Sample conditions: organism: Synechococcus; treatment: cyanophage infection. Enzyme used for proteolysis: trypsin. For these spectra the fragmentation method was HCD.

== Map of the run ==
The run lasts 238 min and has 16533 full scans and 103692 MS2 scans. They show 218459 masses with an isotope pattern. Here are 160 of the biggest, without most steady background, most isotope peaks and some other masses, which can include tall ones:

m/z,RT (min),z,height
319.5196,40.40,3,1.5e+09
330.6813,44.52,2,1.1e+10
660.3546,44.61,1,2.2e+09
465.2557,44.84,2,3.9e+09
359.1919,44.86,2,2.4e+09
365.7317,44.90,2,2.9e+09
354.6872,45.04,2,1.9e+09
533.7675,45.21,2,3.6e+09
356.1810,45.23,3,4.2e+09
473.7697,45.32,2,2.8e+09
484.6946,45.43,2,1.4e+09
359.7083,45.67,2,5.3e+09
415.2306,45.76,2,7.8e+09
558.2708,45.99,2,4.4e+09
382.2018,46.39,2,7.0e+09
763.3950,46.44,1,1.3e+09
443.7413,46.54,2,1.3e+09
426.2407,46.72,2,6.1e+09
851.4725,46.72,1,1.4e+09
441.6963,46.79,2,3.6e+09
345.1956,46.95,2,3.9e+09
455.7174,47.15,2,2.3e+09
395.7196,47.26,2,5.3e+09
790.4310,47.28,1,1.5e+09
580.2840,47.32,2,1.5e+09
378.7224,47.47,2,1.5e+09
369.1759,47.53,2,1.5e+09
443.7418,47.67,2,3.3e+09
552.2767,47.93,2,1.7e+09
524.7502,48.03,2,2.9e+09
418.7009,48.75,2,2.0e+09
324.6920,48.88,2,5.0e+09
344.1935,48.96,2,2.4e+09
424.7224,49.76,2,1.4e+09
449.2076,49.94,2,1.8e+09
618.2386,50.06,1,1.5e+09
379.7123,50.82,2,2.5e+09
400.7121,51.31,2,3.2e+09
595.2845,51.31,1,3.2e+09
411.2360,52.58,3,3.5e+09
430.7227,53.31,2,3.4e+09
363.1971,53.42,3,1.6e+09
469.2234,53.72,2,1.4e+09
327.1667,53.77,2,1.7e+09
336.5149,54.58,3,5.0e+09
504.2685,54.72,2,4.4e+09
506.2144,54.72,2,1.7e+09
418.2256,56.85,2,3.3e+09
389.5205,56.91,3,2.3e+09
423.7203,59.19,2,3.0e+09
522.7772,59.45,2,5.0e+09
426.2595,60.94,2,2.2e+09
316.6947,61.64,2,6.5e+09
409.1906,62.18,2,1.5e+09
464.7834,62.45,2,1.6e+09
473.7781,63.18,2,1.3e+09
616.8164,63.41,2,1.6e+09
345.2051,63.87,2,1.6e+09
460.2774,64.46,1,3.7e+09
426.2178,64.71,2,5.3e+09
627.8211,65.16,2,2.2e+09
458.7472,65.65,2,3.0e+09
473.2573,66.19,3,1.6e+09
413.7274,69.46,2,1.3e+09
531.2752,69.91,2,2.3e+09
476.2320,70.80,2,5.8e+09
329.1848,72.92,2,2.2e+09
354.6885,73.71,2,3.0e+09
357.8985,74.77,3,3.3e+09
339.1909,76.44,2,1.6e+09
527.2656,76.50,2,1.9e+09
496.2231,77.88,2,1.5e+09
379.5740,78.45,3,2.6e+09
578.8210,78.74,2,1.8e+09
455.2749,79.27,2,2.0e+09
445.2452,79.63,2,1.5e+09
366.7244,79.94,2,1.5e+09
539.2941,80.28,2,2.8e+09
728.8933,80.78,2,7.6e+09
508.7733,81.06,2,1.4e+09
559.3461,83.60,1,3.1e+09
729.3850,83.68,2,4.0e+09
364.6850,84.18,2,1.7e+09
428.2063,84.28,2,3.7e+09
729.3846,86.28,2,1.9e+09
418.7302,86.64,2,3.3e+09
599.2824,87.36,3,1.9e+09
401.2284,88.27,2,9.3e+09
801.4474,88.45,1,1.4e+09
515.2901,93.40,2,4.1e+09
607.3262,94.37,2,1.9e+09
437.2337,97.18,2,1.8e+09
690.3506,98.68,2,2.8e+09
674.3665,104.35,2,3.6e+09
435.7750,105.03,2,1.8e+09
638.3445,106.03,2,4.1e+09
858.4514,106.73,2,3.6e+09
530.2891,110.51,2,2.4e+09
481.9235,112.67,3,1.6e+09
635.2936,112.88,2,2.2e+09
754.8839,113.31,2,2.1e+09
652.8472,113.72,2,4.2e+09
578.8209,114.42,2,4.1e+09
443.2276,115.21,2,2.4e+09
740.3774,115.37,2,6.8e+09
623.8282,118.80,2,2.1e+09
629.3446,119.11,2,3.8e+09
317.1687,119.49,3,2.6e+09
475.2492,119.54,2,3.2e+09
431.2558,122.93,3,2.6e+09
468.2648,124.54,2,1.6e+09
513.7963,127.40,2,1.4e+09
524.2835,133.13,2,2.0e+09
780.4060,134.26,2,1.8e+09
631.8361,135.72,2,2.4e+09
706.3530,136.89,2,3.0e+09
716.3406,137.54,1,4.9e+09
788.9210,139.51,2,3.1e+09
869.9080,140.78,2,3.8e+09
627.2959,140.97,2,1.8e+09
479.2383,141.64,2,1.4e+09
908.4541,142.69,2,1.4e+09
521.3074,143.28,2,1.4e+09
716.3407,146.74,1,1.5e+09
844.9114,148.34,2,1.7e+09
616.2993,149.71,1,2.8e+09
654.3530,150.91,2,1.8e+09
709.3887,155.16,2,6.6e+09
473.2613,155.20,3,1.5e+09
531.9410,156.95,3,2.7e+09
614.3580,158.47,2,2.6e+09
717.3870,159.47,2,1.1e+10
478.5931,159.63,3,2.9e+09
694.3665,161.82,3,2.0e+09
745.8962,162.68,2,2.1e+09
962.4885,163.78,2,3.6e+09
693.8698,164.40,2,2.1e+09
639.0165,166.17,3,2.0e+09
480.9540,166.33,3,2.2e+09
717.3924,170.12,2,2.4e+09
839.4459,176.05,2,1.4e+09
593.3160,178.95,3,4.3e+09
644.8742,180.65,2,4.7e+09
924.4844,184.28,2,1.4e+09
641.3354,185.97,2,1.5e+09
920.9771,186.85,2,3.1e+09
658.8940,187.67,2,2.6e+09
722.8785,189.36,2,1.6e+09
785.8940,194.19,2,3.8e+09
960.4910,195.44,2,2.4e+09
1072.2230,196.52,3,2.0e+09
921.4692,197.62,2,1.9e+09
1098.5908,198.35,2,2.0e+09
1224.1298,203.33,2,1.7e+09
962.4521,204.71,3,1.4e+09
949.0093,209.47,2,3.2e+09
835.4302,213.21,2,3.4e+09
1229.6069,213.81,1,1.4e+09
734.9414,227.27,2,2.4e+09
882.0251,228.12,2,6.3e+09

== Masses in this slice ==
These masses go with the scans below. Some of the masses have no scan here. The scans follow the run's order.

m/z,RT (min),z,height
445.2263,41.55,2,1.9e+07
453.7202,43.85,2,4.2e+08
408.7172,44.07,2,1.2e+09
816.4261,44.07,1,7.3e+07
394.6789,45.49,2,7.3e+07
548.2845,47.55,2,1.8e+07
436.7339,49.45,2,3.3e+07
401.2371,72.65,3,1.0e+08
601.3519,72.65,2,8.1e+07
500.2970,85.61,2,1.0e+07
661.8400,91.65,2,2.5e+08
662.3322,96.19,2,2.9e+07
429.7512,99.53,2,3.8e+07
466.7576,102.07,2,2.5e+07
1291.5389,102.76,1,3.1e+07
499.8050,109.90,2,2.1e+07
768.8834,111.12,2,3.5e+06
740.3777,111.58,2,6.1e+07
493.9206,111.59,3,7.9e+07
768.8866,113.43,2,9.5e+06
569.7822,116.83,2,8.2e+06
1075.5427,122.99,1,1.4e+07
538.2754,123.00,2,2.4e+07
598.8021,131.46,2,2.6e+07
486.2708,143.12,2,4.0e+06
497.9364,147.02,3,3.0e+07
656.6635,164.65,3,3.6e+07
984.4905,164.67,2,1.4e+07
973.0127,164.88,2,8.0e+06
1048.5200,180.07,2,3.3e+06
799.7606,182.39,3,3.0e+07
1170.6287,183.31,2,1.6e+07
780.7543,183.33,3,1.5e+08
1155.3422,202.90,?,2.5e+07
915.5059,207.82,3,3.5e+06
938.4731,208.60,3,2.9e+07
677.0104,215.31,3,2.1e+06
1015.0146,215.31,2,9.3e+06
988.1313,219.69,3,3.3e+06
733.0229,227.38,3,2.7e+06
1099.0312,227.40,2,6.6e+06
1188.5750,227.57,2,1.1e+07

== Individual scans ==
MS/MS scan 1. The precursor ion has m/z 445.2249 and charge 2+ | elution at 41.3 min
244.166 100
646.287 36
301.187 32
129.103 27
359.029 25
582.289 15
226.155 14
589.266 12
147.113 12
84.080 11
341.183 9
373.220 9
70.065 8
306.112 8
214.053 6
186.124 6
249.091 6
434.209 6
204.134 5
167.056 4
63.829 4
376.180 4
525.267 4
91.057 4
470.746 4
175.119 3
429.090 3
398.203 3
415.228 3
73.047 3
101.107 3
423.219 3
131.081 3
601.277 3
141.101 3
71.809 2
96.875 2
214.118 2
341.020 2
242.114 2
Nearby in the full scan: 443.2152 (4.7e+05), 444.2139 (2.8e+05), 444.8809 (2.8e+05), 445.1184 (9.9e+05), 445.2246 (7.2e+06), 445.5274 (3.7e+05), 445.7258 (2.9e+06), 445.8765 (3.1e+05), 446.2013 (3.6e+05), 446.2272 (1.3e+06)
Best candidate: [Carbamidomethyl]-TM[Oxidation]KPDPK
Chance of being right: 0.35
Alternative assignments: TM[Oxidation]K[Carbamidomethyl]PDPK (prob. 0.10)
Positional isomers that this scan does not fully resolve.
Ion assignments (best match):
- 147.113: y1
- 244.166: y2
- 306.112: b2
- 434.209: b3
- 646.287: b5
- 129.103: y1-H2O
- 226.155: y2-H2O
- 341.183: y3-H2O
- 242.114: b2-CH4SO
- 582.289: b5-CH4SO
- 131.081: a1
- 70.065: immonium P
- 84.080: immonium K-NH3
- 101.107: immonium K

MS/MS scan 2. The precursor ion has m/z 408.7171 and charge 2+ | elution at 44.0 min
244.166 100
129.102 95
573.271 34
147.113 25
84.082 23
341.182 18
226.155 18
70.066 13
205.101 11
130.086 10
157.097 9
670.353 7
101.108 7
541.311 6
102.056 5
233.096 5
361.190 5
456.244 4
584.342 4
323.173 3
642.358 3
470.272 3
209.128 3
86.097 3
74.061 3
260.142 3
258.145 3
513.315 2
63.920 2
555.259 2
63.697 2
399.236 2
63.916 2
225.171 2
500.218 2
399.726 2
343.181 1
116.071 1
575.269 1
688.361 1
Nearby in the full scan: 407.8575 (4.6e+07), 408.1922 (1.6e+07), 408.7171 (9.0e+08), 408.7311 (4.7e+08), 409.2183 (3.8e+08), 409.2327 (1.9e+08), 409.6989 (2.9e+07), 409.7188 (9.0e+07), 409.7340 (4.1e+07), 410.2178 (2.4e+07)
Best candidate: TMKPDPK
Chance of being right: 0.98
Ion assignments:
- 147.113: y1
- 244.166: y2
- 456.244: y4
- 584.342: y5
- 233.096: b2
- 361.190: b3
- 573.271: b5
- 129.102: y1-H2O
- 130.086: y1-NH3
- 226.155: y2-H2O
- 341.182: y3-H2O
- 343.181: b3-H2O
- 555.259: b5-H2O
- 74.061: a1
- 205.101: a2
- 260.142: internal-MK
- 70.066: immonium P
- 84.082: immonium K-NH3
- 101.108: immonium K
Apparently also in the isolation window: LREAAEK [z=2] - b3 399.236, b4 470.272, b5 541.311, b6 670.353

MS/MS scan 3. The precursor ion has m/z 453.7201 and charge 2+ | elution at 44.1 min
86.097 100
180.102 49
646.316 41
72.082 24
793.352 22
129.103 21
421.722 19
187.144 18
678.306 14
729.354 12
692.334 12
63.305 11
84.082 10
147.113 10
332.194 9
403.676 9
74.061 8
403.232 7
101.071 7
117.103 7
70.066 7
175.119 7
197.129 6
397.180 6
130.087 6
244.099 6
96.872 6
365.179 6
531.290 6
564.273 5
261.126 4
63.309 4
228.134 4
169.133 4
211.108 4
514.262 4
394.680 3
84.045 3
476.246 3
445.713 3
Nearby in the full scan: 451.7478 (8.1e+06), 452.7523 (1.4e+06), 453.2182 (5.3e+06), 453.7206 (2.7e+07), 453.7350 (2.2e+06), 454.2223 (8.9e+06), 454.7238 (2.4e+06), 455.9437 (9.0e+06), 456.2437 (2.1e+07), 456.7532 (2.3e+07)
Best candidate: IM[Oxidation]DQAGQK
Chance of being right: 0.99
Ion assignments:
- 147.113: y1
- 332.194: y3
- 403.232: y4
- 531.290: y5
- 646.316: y6
- 793.352: y7
- 397.180: y7 2+
- 261.126: b2
- 129.103: y1-H2O
- 130.087: y1-NH3
- 514.262: y5-NH3
- 729.354: y7-CH4SO
- 365.179: y7-CH4SO 2+
- 197.129: b2-CH4SO
- 421.722: p-CH4SO 2+
- 84.045: immonium Q-NH3
- 84.082: immonium K-NH3
- 86.097: immonium L/I
- 101.071: immonium Q

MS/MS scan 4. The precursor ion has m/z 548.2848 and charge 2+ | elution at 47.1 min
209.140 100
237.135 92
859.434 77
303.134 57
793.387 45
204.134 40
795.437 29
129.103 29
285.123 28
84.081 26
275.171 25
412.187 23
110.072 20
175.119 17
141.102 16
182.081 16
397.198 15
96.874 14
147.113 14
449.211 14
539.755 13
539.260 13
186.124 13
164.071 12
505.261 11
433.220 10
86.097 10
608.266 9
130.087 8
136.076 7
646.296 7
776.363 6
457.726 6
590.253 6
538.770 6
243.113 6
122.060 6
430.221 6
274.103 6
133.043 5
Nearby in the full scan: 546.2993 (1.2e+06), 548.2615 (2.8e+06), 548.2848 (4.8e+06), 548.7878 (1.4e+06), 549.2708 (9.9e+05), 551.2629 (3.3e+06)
Best candidate: HVPGTVM[Oxidation]NPK
Chance of being right: 0.60
Ion assignments:
- 147.113: y1
- 859.434: y8
- 430.221: y8 2+
- 237.135: b2
- 129.103: y1-H2O
- 130.087: y1-NH3
- 795.437: y8-CH4SO
- 209.140: a2
- 84.081: immonium K-NH3
- 110.072: immonium H

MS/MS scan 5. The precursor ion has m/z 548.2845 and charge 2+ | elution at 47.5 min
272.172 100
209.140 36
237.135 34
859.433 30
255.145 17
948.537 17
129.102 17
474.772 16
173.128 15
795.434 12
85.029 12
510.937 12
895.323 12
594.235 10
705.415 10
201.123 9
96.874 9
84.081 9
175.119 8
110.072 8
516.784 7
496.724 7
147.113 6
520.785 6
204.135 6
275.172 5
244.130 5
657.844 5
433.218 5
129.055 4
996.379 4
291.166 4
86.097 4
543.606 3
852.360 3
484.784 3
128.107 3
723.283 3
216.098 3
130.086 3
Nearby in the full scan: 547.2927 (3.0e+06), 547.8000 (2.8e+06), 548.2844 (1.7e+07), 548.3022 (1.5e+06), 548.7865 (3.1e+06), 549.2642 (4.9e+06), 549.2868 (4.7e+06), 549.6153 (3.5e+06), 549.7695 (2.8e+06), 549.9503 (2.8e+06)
Best candidate: HVPGTVM[Oxidation]NPK
Chance of being right: 0.60
Ion assignments:
- 147.113: y1
- 859.433: y8
- 237.135: b2
- 129.102: y1-H2O
- 130.086: y1-NH3
- 795.434: y8-CH4SO
- 209.140: a2
- 84.081: immonium K-NH3
- 110.072: immonium H

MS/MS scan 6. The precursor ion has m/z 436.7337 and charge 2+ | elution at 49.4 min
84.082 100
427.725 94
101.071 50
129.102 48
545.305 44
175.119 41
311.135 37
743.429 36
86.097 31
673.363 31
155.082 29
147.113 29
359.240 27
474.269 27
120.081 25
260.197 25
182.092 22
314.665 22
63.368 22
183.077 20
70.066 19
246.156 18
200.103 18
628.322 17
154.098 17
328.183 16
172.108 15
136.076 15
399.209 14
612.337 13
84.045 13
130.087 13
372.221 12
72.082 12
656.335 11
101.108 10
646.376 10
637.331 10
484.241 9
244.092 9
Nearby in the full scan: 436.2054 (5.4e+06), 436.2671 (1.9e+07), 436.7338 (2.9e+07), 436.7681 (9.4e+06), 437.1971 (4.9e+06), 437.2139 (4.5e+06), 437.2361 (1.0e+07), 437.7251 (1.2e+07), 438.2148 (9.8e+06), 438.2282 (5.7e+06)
Best candidate: QAQADLAR
Chance of being right: 0.99
Ion assignments:
- 175.119: y1
- 246.156: y2
- 359.240: y3
- 474.269: y4
- 545.305: y5
- 673.363: y6
- 200.103: b2
- 656.335: y6-NH3
- 328.183: y6-H2O 2+
- 182.092: b2-H2O
- 183.077: b2-NH3
- 311.135: b3-NH3
- 101.071: a1
- 172.108: a2
- 427.725: p-H2O 2+
- 84.045: immonium Q-NH3
- 86.097: immonium L/I

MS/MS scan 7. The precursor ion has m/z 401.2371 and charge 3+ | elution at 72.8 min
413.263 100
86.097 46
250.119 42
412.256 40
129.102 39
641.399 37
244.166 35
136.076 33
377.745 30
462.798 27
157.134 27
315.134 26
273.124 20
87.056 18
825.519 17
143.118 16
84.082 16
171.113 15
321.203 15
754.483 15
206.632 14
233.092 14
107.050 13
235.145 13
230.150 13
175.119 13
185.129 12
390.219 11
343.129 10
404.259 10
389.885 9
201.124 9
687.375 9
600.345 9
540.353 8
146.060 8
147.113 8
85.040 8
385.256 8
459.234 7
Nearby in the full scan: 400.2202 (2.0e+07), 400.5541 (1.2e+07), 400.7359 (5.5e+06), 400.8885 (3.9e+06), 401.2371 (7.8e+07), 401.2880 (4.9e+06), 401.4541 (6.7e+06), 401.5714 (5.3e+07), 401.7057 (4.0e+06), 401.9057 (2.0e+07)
Best candidate: NYVALTKPAPK
Chance of being right: 0.99
Ion assignments:
- 147.113: y1
- 244.166: y2
- 412.256: y4
- 206.632: y4 2+
- 540.353: y5
- 641.399: y6
- 321.203: y6 2+
- 754.483: y7
- 377.745: y7 2+
- 825.519: y8
- 413.263: y8 2+
- 462.798: y9 2+
- 129.102: y1-H2O
- 404.259: y8-H2O 2+
- 87.056: a1
- 250.119: a2
- 143.118: internal-VA-CO
- 157.134: internal-AL-CO
- 171.113: internal-VA
- 185.129: internal-AL
- 230.150: internal-TK
- 84.082: immonium K-NH3
- 86.097: immonium L/I
- 136.076: immonium Y

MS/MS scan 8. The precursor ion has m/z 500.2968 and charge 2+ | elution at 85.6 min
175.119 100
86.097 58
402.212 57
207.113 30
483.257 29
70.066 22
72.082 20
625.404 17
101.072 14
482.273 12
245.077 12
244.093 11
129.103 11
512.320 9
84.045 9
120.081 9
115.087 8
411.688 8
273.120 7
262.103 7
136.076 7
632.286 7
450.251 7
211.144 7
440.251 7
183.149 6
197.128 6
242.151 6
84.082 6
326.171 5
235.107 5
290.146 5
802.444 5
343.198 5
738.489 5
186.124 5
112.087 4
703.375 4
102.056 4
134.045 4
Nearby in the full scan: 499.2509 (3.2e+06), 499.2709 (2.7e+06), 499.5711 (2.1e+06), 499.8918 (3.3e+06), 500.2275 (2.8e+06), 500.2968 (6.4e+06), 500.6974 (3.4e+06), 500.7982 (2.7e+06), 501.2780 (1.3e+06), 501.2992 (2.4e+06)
Best candidate: [Carbamidomethyl]-INKVIIQD
Chance of being right: 0.60
Alternative assignments: INK[Carbamidomethyl]VIIQD (prob. 0.15)
Positional isomers that this scan does not fully resolve.
Ion assignments (best match):
- 134.045: y1
- 262.103: y2
- 512.320: b4
- 625.404: b5
- 738.489: b6
- 244.093: y2-H2O
- 245.077: y2-NH3
- 72.082: immonium V
- 84.045: immonium Q-NH3
- 84.082: immonium K-NH3
- 86.097: immonium L/I
- 101.072: immonium Q

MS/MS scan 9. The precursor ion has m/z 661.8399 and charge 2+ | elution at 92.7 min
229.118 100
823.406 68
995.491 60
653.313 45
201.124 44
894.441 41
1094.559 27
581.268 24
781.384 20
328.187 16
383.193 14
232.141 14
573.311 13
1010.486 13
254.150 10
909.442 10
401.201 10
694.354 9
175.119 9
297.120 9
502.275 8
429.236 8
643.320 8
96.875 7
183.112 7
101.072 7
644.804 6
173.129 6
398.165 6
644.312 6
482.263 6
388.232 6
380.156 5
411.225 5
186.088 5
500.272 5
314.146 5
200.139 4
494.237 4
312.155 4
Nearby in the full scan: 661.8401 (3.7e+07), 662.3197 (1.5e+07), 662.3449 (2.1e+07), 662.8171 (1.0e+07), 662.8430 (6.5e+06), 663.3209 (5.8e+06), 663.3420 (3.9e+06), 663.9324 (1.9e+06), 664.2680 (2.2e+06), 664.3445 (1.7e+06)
Best candidate: VEVTAYSANNVR
Chance of being right: 0.99
Ion assignments:
- 175.119: y1
- 388.232: y3
- 502.275: y4
- 573.311: y5
- 823.406: y7
- 894.441: y8
- 995.491: y9
- 1094.559: y10
- 229.118: b2
- 328.187: b3
- 429.236: b4
- 500.272: b5
- 643.320: y6-NH3
- 411.225: b4-H2O
- 482.263: b5-H2O
- 201.124: a2
- 186.088: internal-AN
- 401.201: internal-EVTA

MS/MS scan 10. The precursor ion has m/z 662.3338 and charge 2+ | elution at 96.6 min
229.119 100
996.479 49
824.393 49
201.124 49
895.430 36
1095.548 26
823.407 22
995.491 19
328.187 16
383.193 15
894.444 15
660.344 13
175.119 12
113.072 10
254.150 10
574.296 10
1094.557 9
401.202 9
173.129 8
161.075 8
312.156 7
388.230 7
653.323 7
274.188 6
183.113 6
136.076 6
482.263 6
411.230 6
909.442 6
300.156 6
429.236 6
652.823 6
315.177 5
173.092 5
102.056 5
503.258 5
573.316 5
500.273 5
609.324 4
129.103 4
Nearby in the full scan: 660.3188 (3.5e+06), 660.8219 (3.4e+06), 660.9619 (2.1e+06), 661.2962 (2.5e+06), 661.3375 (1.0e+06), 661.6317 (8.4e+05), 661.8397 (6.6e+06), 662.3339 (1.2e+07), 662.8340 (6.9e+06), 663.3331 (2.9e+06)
Compared with scan 9, this peptide measures about 0.99 Da heavier. Recurring here: that scan's b2, b3, b4, b5, y1 and y3. Shifted by that mass: that scan's y4 to 503.258, y5 to 574.296, y7 to 824.393, y8 to 895.430, y9 to 996.479.
Best candidate: VEVTAYSAN[Deamidated]NVR
Chance of being right: 0.85
Alternative assignments: VEVTAYSANN[Deamidated]VR (prob. 0.05)
Positional isomers that this scan does not fully resolve.
Ion assignments (best match):
- 175.119: y1
- 274.188: y2
- 388.230: y3
- 503.258: y4
- 574.296: y5
- 824.393: y7
- 895.430: y8
- 996.479: y9
- 1095.548: y10
- 229.119: b2
- 328.187: b3
- 429.236: b4
- 500.273: b5
- 411.230: b4-H2O
- 482.263: b5-H2O
- 201.124: a2
- 653.323: p-H2O 2+
- 173.092: internal-TA
- 401.202: internal-EVTA
- 102.056: immonium E
- 136.076: immonium Y

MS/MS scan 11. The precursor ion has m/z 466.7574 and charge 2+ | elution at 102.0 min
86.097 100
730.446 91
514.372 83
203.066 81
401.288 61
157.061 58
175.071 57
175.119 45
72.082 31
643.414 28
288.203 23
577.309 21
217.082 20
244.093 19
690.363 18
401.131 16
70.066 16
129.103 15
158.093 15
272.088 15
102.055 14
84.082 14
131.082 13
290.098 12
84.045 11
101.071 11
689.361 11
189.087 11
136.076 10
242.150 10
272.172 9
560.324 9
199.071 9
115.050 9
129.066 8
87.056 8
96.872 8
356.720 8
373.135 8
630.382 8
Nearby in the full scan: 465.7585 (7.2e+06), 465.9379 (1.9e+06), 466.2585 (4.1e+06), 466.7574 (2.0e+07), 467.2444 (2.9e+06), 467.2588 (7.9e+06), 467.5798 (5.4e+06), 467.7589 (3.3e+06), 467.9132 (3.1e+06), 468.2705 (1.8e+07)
Best candidate: SDSEILLR
Chance of being right: 0.99
Ion assignments:
- 175.119: y1
- 288.203: y2
- 401.288: y3
- 514.372: y4
- 643.414: y5
- 730.446: y6
- 203.066: b2
- 290.098: b3
- 158.093: y1-NH3
- 356.720: y6-H2O 2+
- 272.088: b3-H2O
- 401.131: b4-H2O
- 175.071: a2
- 189.087: internal-SE-CO
- 199.071: internal-SE-H2O
- 217.082: internal-SE
- 84.045: immonium E-H2O
- 86.097: immonium L/I
- 102.055: immonium E

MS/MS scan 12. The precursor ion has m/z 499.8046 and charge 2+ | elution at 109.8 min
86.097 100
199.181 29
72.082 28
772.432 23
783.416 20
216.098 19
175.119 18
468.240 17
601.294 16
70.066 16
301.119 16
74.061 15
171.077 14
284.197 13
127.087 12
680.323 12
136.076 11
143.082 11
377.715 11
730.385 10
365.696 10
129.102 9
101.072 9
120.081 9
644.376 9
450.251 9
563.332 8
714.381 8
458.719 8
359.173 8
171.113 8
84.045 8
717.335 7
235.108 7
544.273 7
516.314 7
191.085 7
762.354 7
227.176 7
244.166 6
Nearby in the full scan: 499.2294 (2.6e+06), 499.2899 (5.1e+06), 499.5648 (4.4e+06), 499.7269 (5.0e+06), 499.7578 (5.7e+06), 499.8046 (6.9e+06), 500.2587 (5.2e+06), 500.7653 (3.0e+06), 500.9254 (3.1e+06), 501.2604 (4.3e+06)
Best candidate: LIQQLVER
Chance of being right: 0.75
Ion assignments:
- 175.119: y1
- 516.314: y4
- 644.376: y5
- 772.432: y6
- 227.176: b2
- 377.715: y6-H2O 2+
- 199.181: a2
- 72.082: immonium V
- 84.045: immonium E-H2O
- 86.097: immonium L/I
- 101.072: immonium Q

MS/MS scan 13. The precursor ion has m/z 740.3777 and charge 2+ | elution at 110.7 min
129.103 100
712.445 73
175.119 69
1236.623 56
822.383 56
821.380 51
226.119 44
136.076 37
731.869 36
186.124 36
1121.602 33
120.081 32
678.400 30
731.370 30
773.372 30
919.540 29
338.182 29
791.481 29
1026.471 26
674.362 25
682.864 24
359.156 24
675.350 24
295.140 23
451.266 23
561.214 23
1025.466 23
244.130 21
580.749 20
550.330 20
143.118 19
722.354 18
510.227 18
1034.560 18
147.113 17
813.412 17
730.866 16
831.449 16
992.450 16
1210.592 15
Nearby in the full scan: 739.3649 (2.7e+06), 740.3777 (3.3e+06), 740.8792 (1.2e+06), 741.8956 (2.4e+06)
Best candidate: DKDSDQLQVIYR
Chance of being right: 0.99
Ion assignments:
- 175.119: y1
- 338.182: y2
- 451.266: y3
- 550.330: y4
- 678.400: y5
- 791.481: y6
- 919.540: y7
- 1034.560: y8
- 1121.602: y9
- 1236.623: y10
- 682.864: y11 2+
- 244.130: b2
- 359.156: b3
- 561.214: b5
- 674.362: y11-NH3 2+
- 226.119: b2-H2O
- 731.370: p-H2O 2+
- 731.869: p-NH3 2+
- 136.076: immonium Y

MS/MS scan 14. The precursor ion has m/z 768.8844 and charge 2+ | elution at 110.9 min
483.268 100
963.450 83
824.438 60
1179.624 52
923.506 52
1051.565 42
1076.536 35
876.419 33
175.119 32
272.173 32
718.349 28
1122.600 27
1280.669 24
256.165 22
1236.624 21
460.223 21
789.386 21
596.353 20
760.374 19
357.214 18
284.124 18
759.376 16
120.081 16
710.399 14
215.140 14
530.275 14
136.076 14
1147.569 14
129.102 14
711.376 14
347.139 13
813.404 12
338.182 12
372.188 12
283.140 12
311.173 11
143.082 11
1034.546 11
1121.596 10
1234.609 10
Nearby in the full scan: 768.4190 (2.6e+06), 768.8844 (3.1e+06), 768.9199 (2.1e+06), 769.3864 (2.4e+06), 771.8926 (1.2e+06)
Best candidate: DK[Carbamidomethyl]DSDQLQVIYR
Chance of being right: 0.35
Ion assignments:
- 175.119: y1
- 338.182: y2
- 1121.596: y9
- 1236.624: y10
- 711.376: y11 2+
- 283.140: b2-H2O
- 284.124: b2-NH3
- 760.374: p-NH3 2+
- 136.076: immonium Y

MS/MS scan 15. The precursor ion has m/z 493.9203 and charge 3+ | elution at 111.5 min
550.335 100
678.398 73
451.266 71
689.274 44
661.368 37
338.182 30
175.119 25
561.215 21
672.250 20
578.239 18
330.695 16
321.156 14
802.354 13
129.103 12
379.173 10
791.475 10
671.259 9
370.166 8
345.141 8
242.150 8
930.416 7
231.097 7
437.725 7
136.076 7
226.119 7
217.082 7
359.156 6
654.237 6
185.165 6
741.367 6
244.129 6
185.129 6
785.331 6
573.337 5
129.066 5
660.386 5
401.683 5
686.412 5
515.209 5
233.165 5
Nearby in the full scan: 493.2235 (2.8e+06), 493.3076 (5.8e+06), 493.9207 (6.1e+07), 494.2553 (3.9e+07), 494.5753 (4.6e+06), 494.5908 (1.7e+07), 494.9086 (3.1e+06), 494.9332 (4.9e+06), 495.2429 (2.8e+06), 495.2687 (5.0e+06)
Same neutral mass as scan 13, at another charge. The peaks in common include scan 13's b3, b5, y1, y2, y3, y4, y5 and y6.
Best candidate: DKDSDQLQVIYR
Chance of being right: 0.99
Ion assignments:
- 175.119: y1
- 338.182: y2
- 451.266: y3
- 550.335: y4
- 678.398: y5
- 791.475: y6
- 244.129: b2
- 359.156: b3
- 561.215: b5
- 689.274: b6
- 345.141: b6 2+
- 802.354: b7
- 401.683: b7 2+
- 930.416: b8
- 321.156: y2-NH3
- 661.368: y5-NH3
- 226.119: b2-H2O
- 671.259: b6-H2O
- 672.250: b6-NH3
- 785.331: b7-NH3
- 242.150: internal-QL
- 136.076: immonium Y

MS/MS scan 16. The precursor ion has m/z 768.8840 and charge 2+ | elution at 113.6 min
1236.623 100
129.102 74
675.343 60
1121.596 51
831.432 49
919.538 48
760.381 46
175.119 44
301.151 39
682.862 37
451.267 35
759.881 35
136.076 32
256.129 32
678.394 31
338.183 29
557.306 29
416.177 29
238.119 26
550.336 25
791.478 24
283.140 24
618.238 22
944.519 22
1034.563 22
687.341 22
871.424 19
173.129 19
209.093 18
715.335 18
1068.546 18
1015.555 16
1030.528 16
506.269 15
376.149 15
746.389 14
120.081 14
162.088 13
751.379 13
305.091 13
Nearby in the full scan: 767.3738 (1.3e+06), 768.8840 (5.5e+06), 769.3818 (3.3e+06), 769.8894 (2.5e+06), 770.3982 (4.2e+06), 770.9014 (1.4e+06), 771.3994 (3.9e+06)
Relative to scan 13, this peptide measures about 57.01 Da heavier. Shared peaks include scan 13's y4, y5, y6, y7, y8, y9, y10 and y11 2+. Moved by the same mass: scan 13's b2 to 301.151, b3 to 416.177, b5 to 618.238.
Best candidate: [Carbamidomethyl]-DKDSDQLQVIYR
Chance of being right: 0.85
Ion assignments:
- 175.119: y1
- 338.183: y2
- 451.267: y3
- 550.336: y4
- 678.394: y5
- 791.478: y6
- 919.538: y7
- 1034.563: y8
- 1121.596: y9
- 1236.623: y10
- 682.862: y11 2+
- 301.151: b2
- 416.177: b3
- 618.238: b5
- 283.140: b2-H2O
- 759.881: p-H2O 2+
- 760.381: p-NH3 2+
- 136.076: immonium Y

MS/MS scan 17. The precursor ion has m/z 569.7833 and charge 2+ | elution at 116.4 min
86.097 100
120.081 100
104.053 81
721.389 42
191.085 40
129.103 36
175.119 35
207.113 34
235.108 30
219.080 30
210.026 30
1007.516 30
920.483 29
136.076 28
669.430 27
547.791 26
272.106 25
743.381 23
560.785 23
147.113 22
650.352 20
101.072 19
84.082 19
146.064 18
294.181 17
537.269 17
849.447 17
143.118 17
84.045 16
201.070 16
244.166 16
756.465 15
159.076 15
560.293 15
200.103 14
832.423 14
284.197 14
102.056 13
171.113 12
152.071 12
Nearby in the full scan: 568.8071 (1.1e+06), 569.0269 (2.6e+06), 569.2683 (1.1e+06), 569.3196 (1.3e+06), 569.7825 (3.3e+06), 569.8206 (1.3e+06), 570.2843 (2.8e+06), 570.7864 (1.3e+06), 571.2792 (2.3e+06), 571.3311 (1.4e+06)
Best candidate: MSAQALNEFK
Chance of being right: 0.99
Ion assignments:
- 147.113: y1
- 294.181: y2
- 537.269: y4
- 650.352: y5
- 721.389: y6
- 849.447: y7
- 920.483: y8
- 1007.516: y9
- 219.080: b2
- 129.103: y1-H2O
- 832.423: y7-NH3
- 201.070: b2-H2O
- 272.106: b3-H2O
- 191.085: a2
- 159.076: internal-SA
- 200.103: internal-AQ
- 84.045: immonium E-H2O
- 84.082: immonium K-NH3
- 86.097: immonium L/I
- 101.072: immonium Q
- 102.056: immonium E
- 104.053: immonium M
- 120.081: immonium F

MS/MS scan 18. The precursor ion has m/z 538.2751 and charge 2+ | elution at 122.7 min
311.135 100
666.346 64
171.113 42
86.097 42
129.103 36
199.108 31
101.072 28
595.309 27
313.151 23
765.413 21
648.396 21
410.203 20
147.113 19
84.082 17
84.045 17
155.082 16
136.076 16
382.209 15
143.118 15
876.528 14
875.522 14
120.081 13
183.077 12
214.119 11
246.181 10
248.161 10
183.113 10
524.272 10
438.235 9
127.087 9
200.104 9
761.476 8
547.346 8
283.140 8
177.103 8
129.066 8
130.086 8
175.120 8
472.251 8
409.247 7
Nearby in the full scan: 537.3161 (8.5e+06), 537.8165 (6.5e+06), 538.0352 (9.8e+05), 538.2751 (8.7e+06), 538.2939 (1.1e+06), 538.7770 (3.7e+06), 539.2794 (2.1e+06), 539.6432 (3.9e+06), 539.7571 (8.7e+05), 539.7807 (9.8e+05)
Best candidate: [Gln->pyro-Glu]-QAQVAADYVK
Chance of being right: 0.99
Ion assignments:
- 147.113: y1
- 246.181: y2
- 409.247: y3
- 524.272: y4
- 595.309: y5
- 666.346: y6
- 765.413: y7
- 183.077: b2
- 311.135: b3
- 410.203: b4
- 129.103: y1-H2O
- 130.086: y1-NH3
- 438.235: y8-H2O 2+
- 84.045: a1
- 155.082: a2
- 283.140: a3
- 382.209: a4
- 143.118: internal-VA-CO
- 171.113: internal-VA
- 200.104: internal-AQ
- 84.082: immonium K-NH3
- 101.072: immonium Q
- 136.076: immonium Y

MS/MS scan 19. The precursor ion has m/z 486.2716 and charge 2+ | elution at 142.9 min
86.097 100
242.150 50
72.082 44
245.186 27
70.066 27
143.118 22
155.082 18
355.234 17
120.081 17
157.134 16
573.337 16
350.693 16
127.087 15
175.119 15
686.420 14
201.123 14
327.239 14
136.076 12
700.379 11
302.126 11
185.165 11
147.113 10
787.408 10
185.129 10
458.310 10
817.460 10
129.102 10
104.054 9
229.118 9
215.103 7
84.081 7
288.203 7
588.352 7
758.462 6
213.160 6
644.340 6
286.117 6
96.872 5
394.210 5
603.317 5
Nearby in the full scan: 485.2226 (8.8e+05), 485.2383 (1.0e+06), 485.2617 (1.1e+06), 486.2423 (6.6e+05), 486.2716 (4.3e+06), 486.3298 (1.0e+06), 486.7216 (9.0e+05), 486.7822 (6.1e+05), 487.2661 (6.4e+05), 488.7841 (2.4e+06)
Best candidate: GPMLN[Deamidated]GIIR
Chance of being right: 0.99
Ion assignments:
- 175.119: y1
- 288.203: y2
- 458.310: y4
- 573.337: y5
- 686.420: y6
- 817.460: y7
- 155.082: b2
- 127.087: a2
- 70.066: immonium P
- 86.097: immonium L/I
- 104.054: immonium M

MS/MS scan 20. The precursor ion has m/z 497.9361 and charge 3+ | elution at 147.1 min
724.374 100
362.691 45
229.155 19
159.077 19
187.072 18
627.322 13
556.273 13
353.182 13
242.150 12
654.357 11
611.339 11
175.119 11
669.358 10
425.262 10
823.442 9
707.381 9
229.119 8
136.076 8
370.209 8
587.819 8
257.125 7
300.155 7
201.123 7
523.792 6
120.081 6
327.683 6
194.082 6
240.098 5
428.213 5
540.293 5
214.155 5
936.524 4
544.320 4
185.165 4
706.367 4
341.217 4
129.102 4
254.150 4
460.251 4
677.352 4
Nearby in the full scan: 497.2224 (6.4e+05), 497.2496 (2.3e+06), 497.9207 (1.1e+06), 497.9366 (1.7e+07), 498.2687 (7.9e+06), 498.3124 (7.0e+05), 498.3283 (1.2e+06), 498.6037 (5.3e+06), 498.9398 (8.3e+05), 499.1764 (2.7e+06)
Best candidate: DALQQLVPSDLHR
Chance of being right: 0.99
Ion assignments:
- 175.119: y1
- 425.262: y3
- 540.293: y4
- 627.322: y5
- 724.374: y6
- 362.691: y6 2+
- 823.442: y7
- 936.524: y8
- 187.072: b2
- 300.155: b3
- 428.213: b4
- 556.273: b5
- 669.358: b6
- 706.367: y6-H2O
- 460.251: y8-NH3 2+
- 523.792: y9-H2O 2+
- 587.819: y10-H2O 2+
- 159.077: a2
- 201.123: internal-DL-CO
- 214.155: internal-LQ-CO
- 229.119: internal-DL
- 242.150: internal-LQ
- 257.125: internal-QQ
- 341.217: internal-QLV
- 370.209: internal-LQQ

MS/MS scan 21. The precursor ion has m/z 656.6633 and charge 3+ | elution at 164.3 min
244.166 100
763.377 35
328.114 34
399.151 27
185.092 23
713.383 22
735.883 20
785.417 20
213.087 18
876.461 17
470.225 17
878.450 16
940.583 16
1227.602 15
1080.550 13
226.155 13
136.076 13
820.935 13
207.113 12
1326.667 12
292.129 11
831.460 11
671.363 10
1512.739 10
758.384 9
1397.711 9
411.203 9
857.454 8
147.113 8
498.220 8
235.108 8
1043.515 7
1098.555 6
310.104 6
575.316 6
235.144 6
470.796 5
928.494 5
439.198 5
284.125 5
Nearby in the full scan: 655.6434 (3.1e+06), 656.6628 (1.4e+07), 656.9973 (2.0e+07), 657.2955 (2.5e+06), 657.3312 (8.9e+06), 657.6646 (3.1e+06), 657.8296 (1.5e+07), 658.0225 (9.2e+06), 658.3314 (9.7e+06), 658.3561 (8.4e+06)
Best candidate: DPDAVELRPFDPSGLDPK
Chance of being right: 0.90
Ion assignments:
- 147.113: y1
- 244.166: y2
- 713.383: y7
- 671.363: y12 2+
- 735.883: y13 2+
- 785.417: y14 2+
- 820.935: y15 2+
- 878.450: y16 2+
- 213.087: b2
- 328.114: b3
- 399.151: b4
- 498.220: b5
- 226.155: y2-H2O
- 310.104: b3-H2O
- 185.092: a2
- 470.225: a5
- 284.125: internal-PDA

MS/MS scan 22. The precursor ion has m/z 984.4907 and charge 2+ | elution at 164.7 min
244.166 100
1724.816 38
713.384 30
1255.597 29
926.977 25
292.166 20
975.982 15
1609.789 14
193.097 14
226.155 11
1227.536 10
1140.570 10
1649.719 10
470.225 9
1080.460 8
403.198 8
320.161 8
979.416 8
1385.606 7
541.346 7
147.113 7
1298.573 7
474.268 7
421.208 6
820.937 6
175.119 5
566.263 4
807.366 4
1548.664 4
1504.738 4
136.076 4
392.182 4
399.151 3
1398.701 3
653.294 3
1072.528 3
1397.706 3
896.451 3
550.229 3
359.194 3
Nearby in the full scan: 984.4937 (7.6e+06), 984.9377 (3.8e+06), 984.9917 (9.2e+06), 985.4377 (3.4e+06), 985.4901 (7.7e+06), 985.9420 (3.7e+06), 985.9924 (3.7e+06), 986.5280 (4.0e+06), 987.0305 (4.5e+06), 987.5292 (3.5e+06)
Same neutral mass as scan 21, in a different charge state and at about the same time. The peaks in common include scan 21's b4, y1, y2, y7 and y15 2+.
Best candidate: DPDAVELRPFDPSGLDPK
Chance of being right: 0.99
Ion assignments:
- 147.113: y1
- 244.166: y2
- 359.194: y3
- 713.384: y7
- 1072.528: y10
- 820.937: y15 2+
- 926.977: y17 2+
- 399.151: b4
- 896.451: b8
- 1140.570: b10
- 1255.597: b11
- 1609.789: b15
- 1724.816: b16
- 226.155: y2-H2O
- 975.982: p-NH3 2+
- 470.225: internal-PSGLD

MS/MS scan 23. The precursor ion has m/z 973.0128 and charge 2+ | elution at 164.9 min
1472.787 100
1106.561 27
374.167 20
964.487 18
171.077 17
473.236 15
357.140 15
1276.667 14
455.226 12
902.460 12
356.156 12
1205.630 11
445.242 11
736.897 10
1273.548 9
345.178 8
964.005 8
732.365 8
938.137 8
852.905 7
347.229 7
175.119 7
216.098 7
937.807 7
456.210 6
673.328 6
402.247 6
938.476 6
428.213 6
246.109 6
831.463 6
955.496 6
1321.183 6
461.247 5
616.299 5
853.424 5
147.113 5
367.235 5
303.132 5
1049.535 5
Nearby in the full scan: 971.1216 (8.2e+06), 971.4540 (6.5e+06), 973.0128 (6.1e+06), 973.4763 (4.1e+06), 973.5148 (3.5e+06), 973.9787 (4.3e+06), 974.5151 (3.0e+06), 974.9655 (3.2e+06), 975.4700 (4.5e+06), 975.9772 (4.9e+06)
Best candidate: QSSAVPVAVGFGISGADQVR
Chance of being right: 0.99
Ion assignments:
- 175.119: y1
- 402.247: y3
- 732.365: y7
- 1049.535: y10
- 1106.561: y11
- 1205.630: y12
- 1276.667: y13
- 1472.787: y15
- 736.897: y15 2+
- 216.098: b2
- 303.132: b3
- 374.167: b4
- 473.236: b5
- 356.156: b4-H2O
- 357.140: b4-NH3
- 455.226: b5-H2O
- 456.210: b5-NH3
- 445.242: a5
- 964.005: p-H2O 2+
- 246.109: internal-SSA
- 345.178: internal-SSAV
- 367.235: internal-AVPV

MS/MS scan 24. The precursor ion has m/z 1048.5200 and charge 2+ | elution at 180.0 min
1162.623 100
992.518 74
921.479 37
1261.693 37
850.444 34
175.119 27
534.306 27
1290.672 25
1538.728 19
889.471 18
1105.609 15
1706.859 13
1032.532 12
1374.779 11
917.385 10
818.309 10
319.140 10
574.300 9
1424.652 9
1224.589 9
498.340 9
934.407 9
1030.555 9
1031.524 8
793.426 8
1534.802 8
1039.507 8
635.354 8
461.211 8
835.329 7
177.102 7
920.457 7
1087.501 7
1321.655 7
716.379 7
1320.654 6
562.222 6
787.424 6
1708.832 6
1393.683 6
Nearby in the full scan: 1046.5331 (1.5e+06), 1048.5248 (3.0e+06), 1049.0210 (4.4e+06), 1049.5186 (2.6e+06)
Best candidate: GFNAGDC[Carbamidomethyl]LVGIAAGGTTPYVR
Chance of being right: 0.99
Ion assignments:
- 175.119: y1
- 534.306: y4
- 635.354: y5
- 793.426: y7
- 850.444: y8
- 921.479: y9
- 992.518: y10
- 1105.609: y11
- 1162.623: y12
- 1261.693: y13
- 1374.779: y14
- 1534.802: y15
- 1706.859: y17
- 319.140: b3
- 562.222: b6
- 934.407: b9
- 818.309: b8-NH3
- 917.385: b9-NH3
- 1087.501: b11-NH3
- 177.102: a2
- 1039.507: p-H2O 2+

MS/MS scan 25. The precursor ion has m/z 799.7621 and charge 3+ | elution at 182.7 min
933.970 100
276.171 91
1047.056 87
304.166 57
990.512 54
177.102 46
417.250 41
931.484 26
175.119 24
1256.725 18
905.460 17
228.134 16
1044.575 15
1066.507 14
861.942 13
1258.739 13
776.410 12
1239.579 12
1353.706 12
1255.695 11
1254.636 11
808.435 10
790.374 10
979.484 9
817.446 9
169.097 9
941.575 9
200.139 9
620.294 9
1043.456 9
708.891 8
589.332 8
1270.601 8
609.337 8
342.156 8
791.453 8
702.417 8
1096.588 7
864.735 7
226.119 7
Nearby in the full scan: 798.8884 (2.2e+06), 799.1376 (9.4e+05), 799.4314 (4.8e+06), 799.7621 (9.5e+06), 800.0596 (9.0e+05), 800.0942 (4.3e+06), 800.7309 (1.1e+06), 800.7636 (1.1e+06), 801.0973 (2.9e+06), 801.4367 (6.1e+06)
Best candidate: [Carbamidomethyl]-AVILTHSETSTGVINDLETIAR
Chance of being right: 0.35
Ion assignments:
- 175.119: y1
- 589.332: y5
- 702.417: y6
- 817.446: y7
- 931.484: y8
- 1044.575: y9
- 228.134: b2
- 1254.636: b12
- 1353.706: b13
- 200.139: a2

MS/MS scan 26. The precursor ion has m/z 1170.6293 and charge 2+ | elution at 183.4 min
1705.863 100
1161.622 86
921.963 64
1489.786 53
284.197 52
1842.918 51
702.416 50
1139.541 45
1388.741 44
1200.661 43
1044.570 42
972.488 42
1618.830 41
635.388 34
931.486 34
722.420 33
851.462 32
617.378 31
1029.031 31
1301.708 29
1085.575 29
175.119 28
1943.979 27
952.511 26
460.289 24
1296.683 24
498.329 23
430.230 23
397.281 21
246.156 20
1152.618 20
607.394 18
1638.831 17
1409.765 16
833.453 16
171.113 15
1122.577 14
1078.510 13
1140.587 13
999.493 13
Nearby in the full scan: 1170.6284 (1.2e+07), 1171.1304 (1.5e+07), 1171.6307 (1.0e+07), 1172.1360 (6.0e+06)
Best candidate: AVILTHSETSTGVINDLETIAR
Chance of being right: 0.99
Ion assignments:
- 175.119: y1
- 246.156: y2
- 460.289: y4
- 702.416: y6
- 931.486: y8
- 1044.570: y9
- 1200.661: y11
- 1301.708: y12
- 1388.741: y13
- 1489.786: y14
- 1618.830: y15
- 1705.863: y16
- 1842.918: y17
- 921.963: y17 2+
- 1943.979: y18
- 972.488: y18 2+
- 1029.031: y19 2+
- 1085.575: y20 2+
- 171.113: b2
- 284.197: b3
- 397.281: b4
- 498.329: b5
- 635.388: b6
- 722.420: b7
- 851.462: b8
- 952.511: b9
- 1140.587: b11
- 1296.683: b13
- 1409.765: b14
- 1638.831: b16
- 617.378: b6-H2O
- 833.453: b8-H2O
- 1122.577: b11-H2O
- 607.394: a6
- 1161.622: p-H2O 2+

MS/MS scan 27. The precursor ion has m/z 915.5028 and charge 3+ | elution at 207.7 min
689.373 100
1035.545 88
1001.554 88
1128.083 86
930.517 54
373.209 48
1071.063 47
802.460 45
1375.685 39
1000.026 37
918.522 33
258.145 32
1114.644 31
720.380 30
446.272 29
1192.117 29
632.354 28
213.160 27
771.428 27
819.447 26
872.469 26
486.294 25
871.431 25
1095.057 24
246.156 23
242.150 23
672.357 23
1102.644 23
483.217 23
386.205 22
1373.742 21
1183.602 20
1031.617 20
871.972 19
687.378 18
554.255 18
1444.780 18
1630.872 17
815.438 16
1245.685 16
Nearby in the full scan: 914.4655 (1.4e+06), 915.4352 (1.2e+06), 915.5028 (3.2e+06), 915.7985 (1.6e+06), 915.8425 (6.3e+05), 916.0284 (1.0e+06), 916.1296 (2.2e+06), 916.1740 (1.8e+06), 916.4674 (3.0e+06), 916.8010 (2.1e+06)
Best candidate: LVISAVEHPAVEGAAGQLAQLGWTVAR at M+1
Chance of being right: 0.90
Ion assignments:
- 246.156: y2
- 446.272: y4
- 632.354: y5
- 689.373: y6
- 802.460: y7
- 930.517: y8
- 1001.554: y9
- 1114.644: y10
- 213.160: b2
- 1245.685: b12
- 1373.742: b14
- 687.378: b14 2+
- 1444.780: b15
- 815.438: b17 2+
- 871.972: b18 2+
- 242.150: internal-QL
- 258.145: internal-SAV
- 872.469: b18 2+ 13C

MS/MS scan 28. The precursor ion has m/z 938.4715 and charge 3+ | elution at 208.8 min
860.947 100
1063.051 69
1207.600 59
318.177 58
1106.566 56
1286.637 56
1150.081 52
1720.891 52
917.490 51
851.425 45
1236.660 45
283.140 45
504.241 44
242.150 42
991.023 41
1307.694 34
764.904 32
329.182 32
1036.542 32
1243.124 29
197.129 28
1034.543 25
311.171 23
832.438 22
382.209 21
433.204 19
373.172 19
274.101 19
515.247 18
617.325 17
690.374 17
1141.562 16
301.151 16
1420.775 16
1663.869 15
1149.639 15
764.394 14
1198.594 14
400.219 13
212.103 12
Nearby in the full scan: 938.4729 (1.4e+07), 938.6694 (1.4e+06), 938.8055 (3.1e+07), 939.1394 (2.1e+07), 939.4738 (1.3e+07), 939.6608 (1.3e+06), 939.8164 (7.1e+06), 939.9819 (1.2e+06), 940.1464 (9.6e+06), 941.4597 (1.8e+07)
Best candidate: AAVSADSSGSFIGGGELASLK[Carbamidomethyl]SFIADGNK
Chance of being right: 0.90
Ion assignments:
- 318.177: y3
- 433.204: y4
- 504.241: y5
- 617.325: y6
- 764.394: y7
- 851.425: y8
- 1036.542: y9
- 1236.660: y11
- 1307.694: y12
- 1420.775: y13
- 1663.869: y16
- 832.438: y16 2+
- 1720.891: y17
- 860.947: y17 2+
- 917.490: y18 2+
- 991.023: y19 2+
- 1034.543: y20 2+
- 1063.051: y21 2+
- 1106.566: y22 2+
- 1150.081: y23 2+
- 1207.600: y24 2+
- 1243.124: y25 2+
- 1286.637: y26 2+
- 242.150: b3
- 329.182: b4
- 400.219: b5
- 515.247: b6
- 301.151: y3-NH3
- 1141.562: y23-NH3 2+
- 1198.594: y24-H2O 2+
- 311.171: b4-H2O
- 382.209: b5-H2O
- 274.101: internal-SAD
- 373.172: internal-VSAD

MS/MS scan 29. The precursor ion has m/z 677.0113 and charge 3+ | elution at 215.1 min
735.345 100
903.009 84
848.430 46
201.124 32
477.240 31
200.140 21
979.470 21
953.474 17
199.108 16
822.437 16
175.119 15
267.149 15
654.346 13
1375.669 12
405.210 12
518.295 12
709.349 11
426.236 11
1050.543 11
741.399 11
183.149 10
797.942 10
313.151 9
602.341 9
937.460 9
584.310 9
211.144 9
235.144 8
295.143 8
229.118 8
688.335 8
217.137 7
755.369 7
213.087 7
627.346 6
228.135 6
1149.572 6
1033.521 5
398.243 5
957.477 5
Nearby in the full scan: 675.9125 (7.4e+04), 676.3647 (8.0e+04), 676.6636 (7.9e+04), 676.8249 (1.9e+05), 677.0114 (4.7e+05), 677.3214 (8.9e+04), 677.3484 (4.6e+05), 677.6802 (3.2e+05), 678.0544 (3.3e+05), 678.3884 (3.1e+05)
Best candidate: DLPTNLPEGLMLGC[Carbamidomethyl]ITER
Chance of being right: 0.99
Ion assignments:
- 175.119: y1
- 405.210: y3
- 518.295: y4
- 735.345: y6
- 848.430: y7
- 979.470: y8
- 1149.572: y10
- 1375.669: y12
- 688.335: y12 2+
- 229.118: b2
- 654.346: b6
- 937.460: b9
- 1050.543: b10
- 1033.521: b10-NH3
- 201.124: a2
- 183.149: internal-LP-CO
- 199.108: internal-PT
- 200.140: internal-NL-CO
- 211.144: internal-LP
- 228.135: internal-NL
- 313.151: internal-PTN
- 426.236: internal-LPTN

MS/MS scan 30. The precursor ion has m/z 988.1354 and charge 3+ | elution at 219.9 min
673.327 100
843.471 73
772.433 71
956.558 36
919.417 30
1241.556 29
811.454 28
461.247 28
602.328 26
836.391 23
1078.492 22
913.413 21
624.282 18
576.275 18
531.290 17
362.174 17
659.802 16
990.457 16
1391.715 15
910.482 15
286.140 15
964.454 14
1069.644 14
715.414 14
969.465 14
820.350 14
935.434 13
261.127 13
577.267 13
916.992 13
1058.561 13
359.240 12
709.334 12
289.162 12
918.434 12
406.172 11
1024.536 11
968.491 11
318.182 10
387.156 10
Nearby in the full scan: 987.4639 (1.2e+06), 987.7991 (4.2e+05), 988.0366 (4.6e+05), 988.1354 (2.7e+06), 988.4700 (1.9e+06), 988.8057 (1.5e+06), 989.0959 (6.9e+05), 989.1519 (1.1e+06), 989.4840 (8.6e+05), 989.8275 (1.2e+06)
Best candidate: M[Dioxidation]ITYC[Carbamidomethyl]LVAGGTGPM[Oxidation]DDYLIAGLAEINR
Chance of being right: 0.35
Ion assignments:
- 289.162: y2
- 531.290: y4
- 602.328: y5
- 715.414: y6
- 772.433: y7
- 843.471: y8
- 956.558: y9
- 1069.644: y10
- 913.413: b7

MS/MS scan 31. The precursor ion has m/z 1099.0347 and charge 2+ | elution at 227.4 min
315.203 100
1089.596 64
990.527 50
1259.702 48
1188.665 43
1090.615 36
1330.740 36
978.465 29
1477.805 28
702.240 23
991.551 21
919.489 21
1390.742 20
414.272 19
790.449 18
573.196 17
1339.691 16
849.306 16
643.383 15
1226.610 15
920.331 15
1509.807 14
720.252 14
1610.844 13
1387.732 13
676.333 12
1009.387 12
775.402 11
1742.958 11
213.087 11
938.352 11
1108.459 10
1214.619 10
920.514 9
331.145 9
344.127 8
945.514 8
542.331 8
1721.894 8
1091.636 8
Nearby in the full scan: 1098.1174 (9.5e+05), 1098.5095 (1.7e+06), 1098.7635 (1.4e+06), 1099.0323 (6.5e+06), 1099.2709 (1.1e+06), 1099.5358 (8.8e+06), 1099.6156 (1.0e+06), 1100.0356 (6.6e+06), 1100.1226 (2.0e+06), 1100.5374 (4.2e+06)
Best candidate: ETMDGGEFAAVVAEFTQVPAK
Chance of being right: 0.99
Ion assignments:
- 315.203: y3
- 414.272: y4
- 542.331: y5
- 643.383: y6
- 790.449: y7
- 919.489: y8
- 990.527: y9
- 1089.596: y10
- 1188.665: y11
- 1259.702: y12
- 1330.740: y13
- 1477.805: y14
- 720.252: b7
- 938.352: b9
- 1009.387: b10
- 1108.459: b11
- 213.087: b2-H2O
- 344.127: b3-H2O
- 573.196: b6-H2O
- 702.240: b7-H2O
- 849.306: b8-H2O

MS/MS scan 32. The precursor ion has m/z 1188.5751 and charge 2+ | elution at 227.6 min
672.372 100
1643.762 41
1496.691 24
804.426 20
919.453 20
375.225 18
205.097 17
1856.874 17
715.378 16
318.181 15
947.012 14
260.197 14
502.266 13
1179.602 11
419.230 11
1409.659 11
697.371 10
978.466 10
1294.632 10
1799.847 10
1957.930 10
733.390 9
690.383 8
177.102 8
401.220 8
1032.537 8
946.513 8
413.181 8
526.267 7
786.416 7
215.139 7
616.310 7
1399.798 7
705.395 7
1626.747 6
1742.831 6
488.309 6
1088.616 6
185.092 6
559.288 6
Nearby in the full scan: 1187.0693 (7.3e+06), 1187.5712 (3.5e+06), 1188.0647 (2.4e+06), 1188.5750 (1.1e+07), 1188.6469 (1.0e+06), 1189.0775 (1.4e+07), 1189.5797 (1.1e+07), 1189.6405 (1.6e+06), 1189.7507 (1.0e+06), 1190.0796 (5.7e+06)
Best candidate: GFLTTGGVFSDDFIDNW[Oxidation]IDLK
Chance of being right: 0.90
Ion assignments:
- 260.197: y2
- 375.225: y3
- 488.309: y4
- 690.383: y5
- 804.426: y6
- 919.453: y7
- 1032.537: y8
- 1179.602: y9
- 1294.632: y10
- 1409.659: y11
- 1496.691: y12
- 1643.762: y13
- 1742.831: y14
- 1799.847: y15
- 1856.874: y16
- 1957.930: y17
- 205.097: b2
- 318.181: b3
- 419.230: b4
- 733.390: b8
- 672.372: y5-H2O
- 786.416: y6-H2O
- 1626.747: y13-NH3
- 401.220: b4-H2O
- 502.266: b5-H2O
- 559.288: b6-H2O
- 616.310: b7-H2O
- 715.378: b8-H2O
- 177.102: a2
- 705.395: a8
- 215.139: internal-LT

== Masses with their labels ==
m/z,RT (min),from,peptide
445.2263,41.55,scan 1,[Carbamidomethyl]-TM[Oxidation]KPDPK (only a guess)
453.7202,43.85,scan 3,IM[Oxidation]DQAGQK
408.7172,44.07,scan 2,TMKPDPK
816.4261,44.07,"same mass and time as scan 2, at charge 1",TMKPDPK
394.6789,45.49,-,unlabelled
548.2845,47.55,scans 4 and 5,HVPGTVM[Oxidation]NPK (uncertain)
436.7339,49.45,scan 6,QAQADLAR
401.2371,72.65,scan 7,NYVALTKPAPK
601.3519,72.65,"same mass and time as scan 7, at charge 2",NYVALTKPAPK
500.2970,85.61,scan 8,[Carbamidomethyl]-INKVIIQD (uncertain)
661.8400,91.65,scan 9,VEVTAYSANNVR
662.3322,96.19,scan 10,VEVTAYSAN[Deamidated]NVR (site uncertain)
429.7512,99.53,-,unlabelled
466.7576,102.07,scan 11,SDSEILLR
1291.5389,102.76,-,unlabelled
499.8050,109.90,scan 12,LIQQLVER (uncertain)
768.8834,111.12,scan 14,DK[Carbamidomethyl]DSDQLQVIYR (only a guess)
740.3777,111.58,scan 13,DKDSDQLQVIYR
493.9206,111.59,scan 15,DKDSDQLQVIYR
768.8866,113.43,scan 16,[Carbamidomethyl]-DKDSDQLQVIYR
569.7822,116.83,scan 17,MSAQALNEFK
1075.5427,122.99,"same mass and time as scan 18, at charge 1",[Gln->pyro-Glu]-QAQVAADYVK
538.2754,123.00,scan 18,[Gln->pyro-Glu]-QAQVAADYVK
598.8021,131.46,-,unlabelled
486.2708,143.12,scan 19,GPMLN[Deamidated]GIIR
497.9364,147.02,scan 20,DALQQLVPSDLHR
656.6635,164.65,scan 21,DPDAVELRPFDPSGLDPK
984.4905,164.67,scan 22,DPDAVELRPFDPSGLDPK
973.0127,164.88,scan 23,QSSAVPVAVGFGISGADQVR
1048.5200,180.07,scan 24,GFNAGDC[Carbamidomethyl]LVGIAAGGTTPYVR
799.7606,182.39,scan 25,[Carbamidomethyl]-AVILTHSETSTGVINDLETIAR (only a guess)
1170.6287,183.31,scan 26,AVILTHSETSTGVINDLETIAR
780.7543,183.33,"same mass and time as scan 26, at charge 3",AVILTHSETSTGVINDLETIAR
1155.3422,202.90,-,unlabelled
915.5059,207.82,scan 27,LVISAVEHPAVEGAAGQLAQLGWTVAR at M+1
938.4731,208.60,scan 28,AAVSADSSGSFIGGGELASLK[Carbamidomethyl]SFIADGNK
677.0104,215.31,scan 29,DLPTNLPEGLMLGC[Carbamidomethyl]ITER
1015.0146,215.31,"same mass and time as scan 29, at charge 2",DLPTNLPEGLMLGC[Carbamidomethyl]ITER
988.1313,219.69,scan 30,M[Dioxidation]ITYC[Carbamidomethyl]LVAGGTGPM[Oxidation]DDYLIAGLAEINR (only a guess)
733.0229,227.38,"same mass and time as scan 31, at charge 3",ETMDGGEFAAVVAEFTQVPAK
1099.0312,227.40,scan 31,ETMDGGEFAAVVAEFTQVPAK
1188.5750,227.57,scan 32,GFLTTGGVFSDDFIDNW[Oxidation]IDLK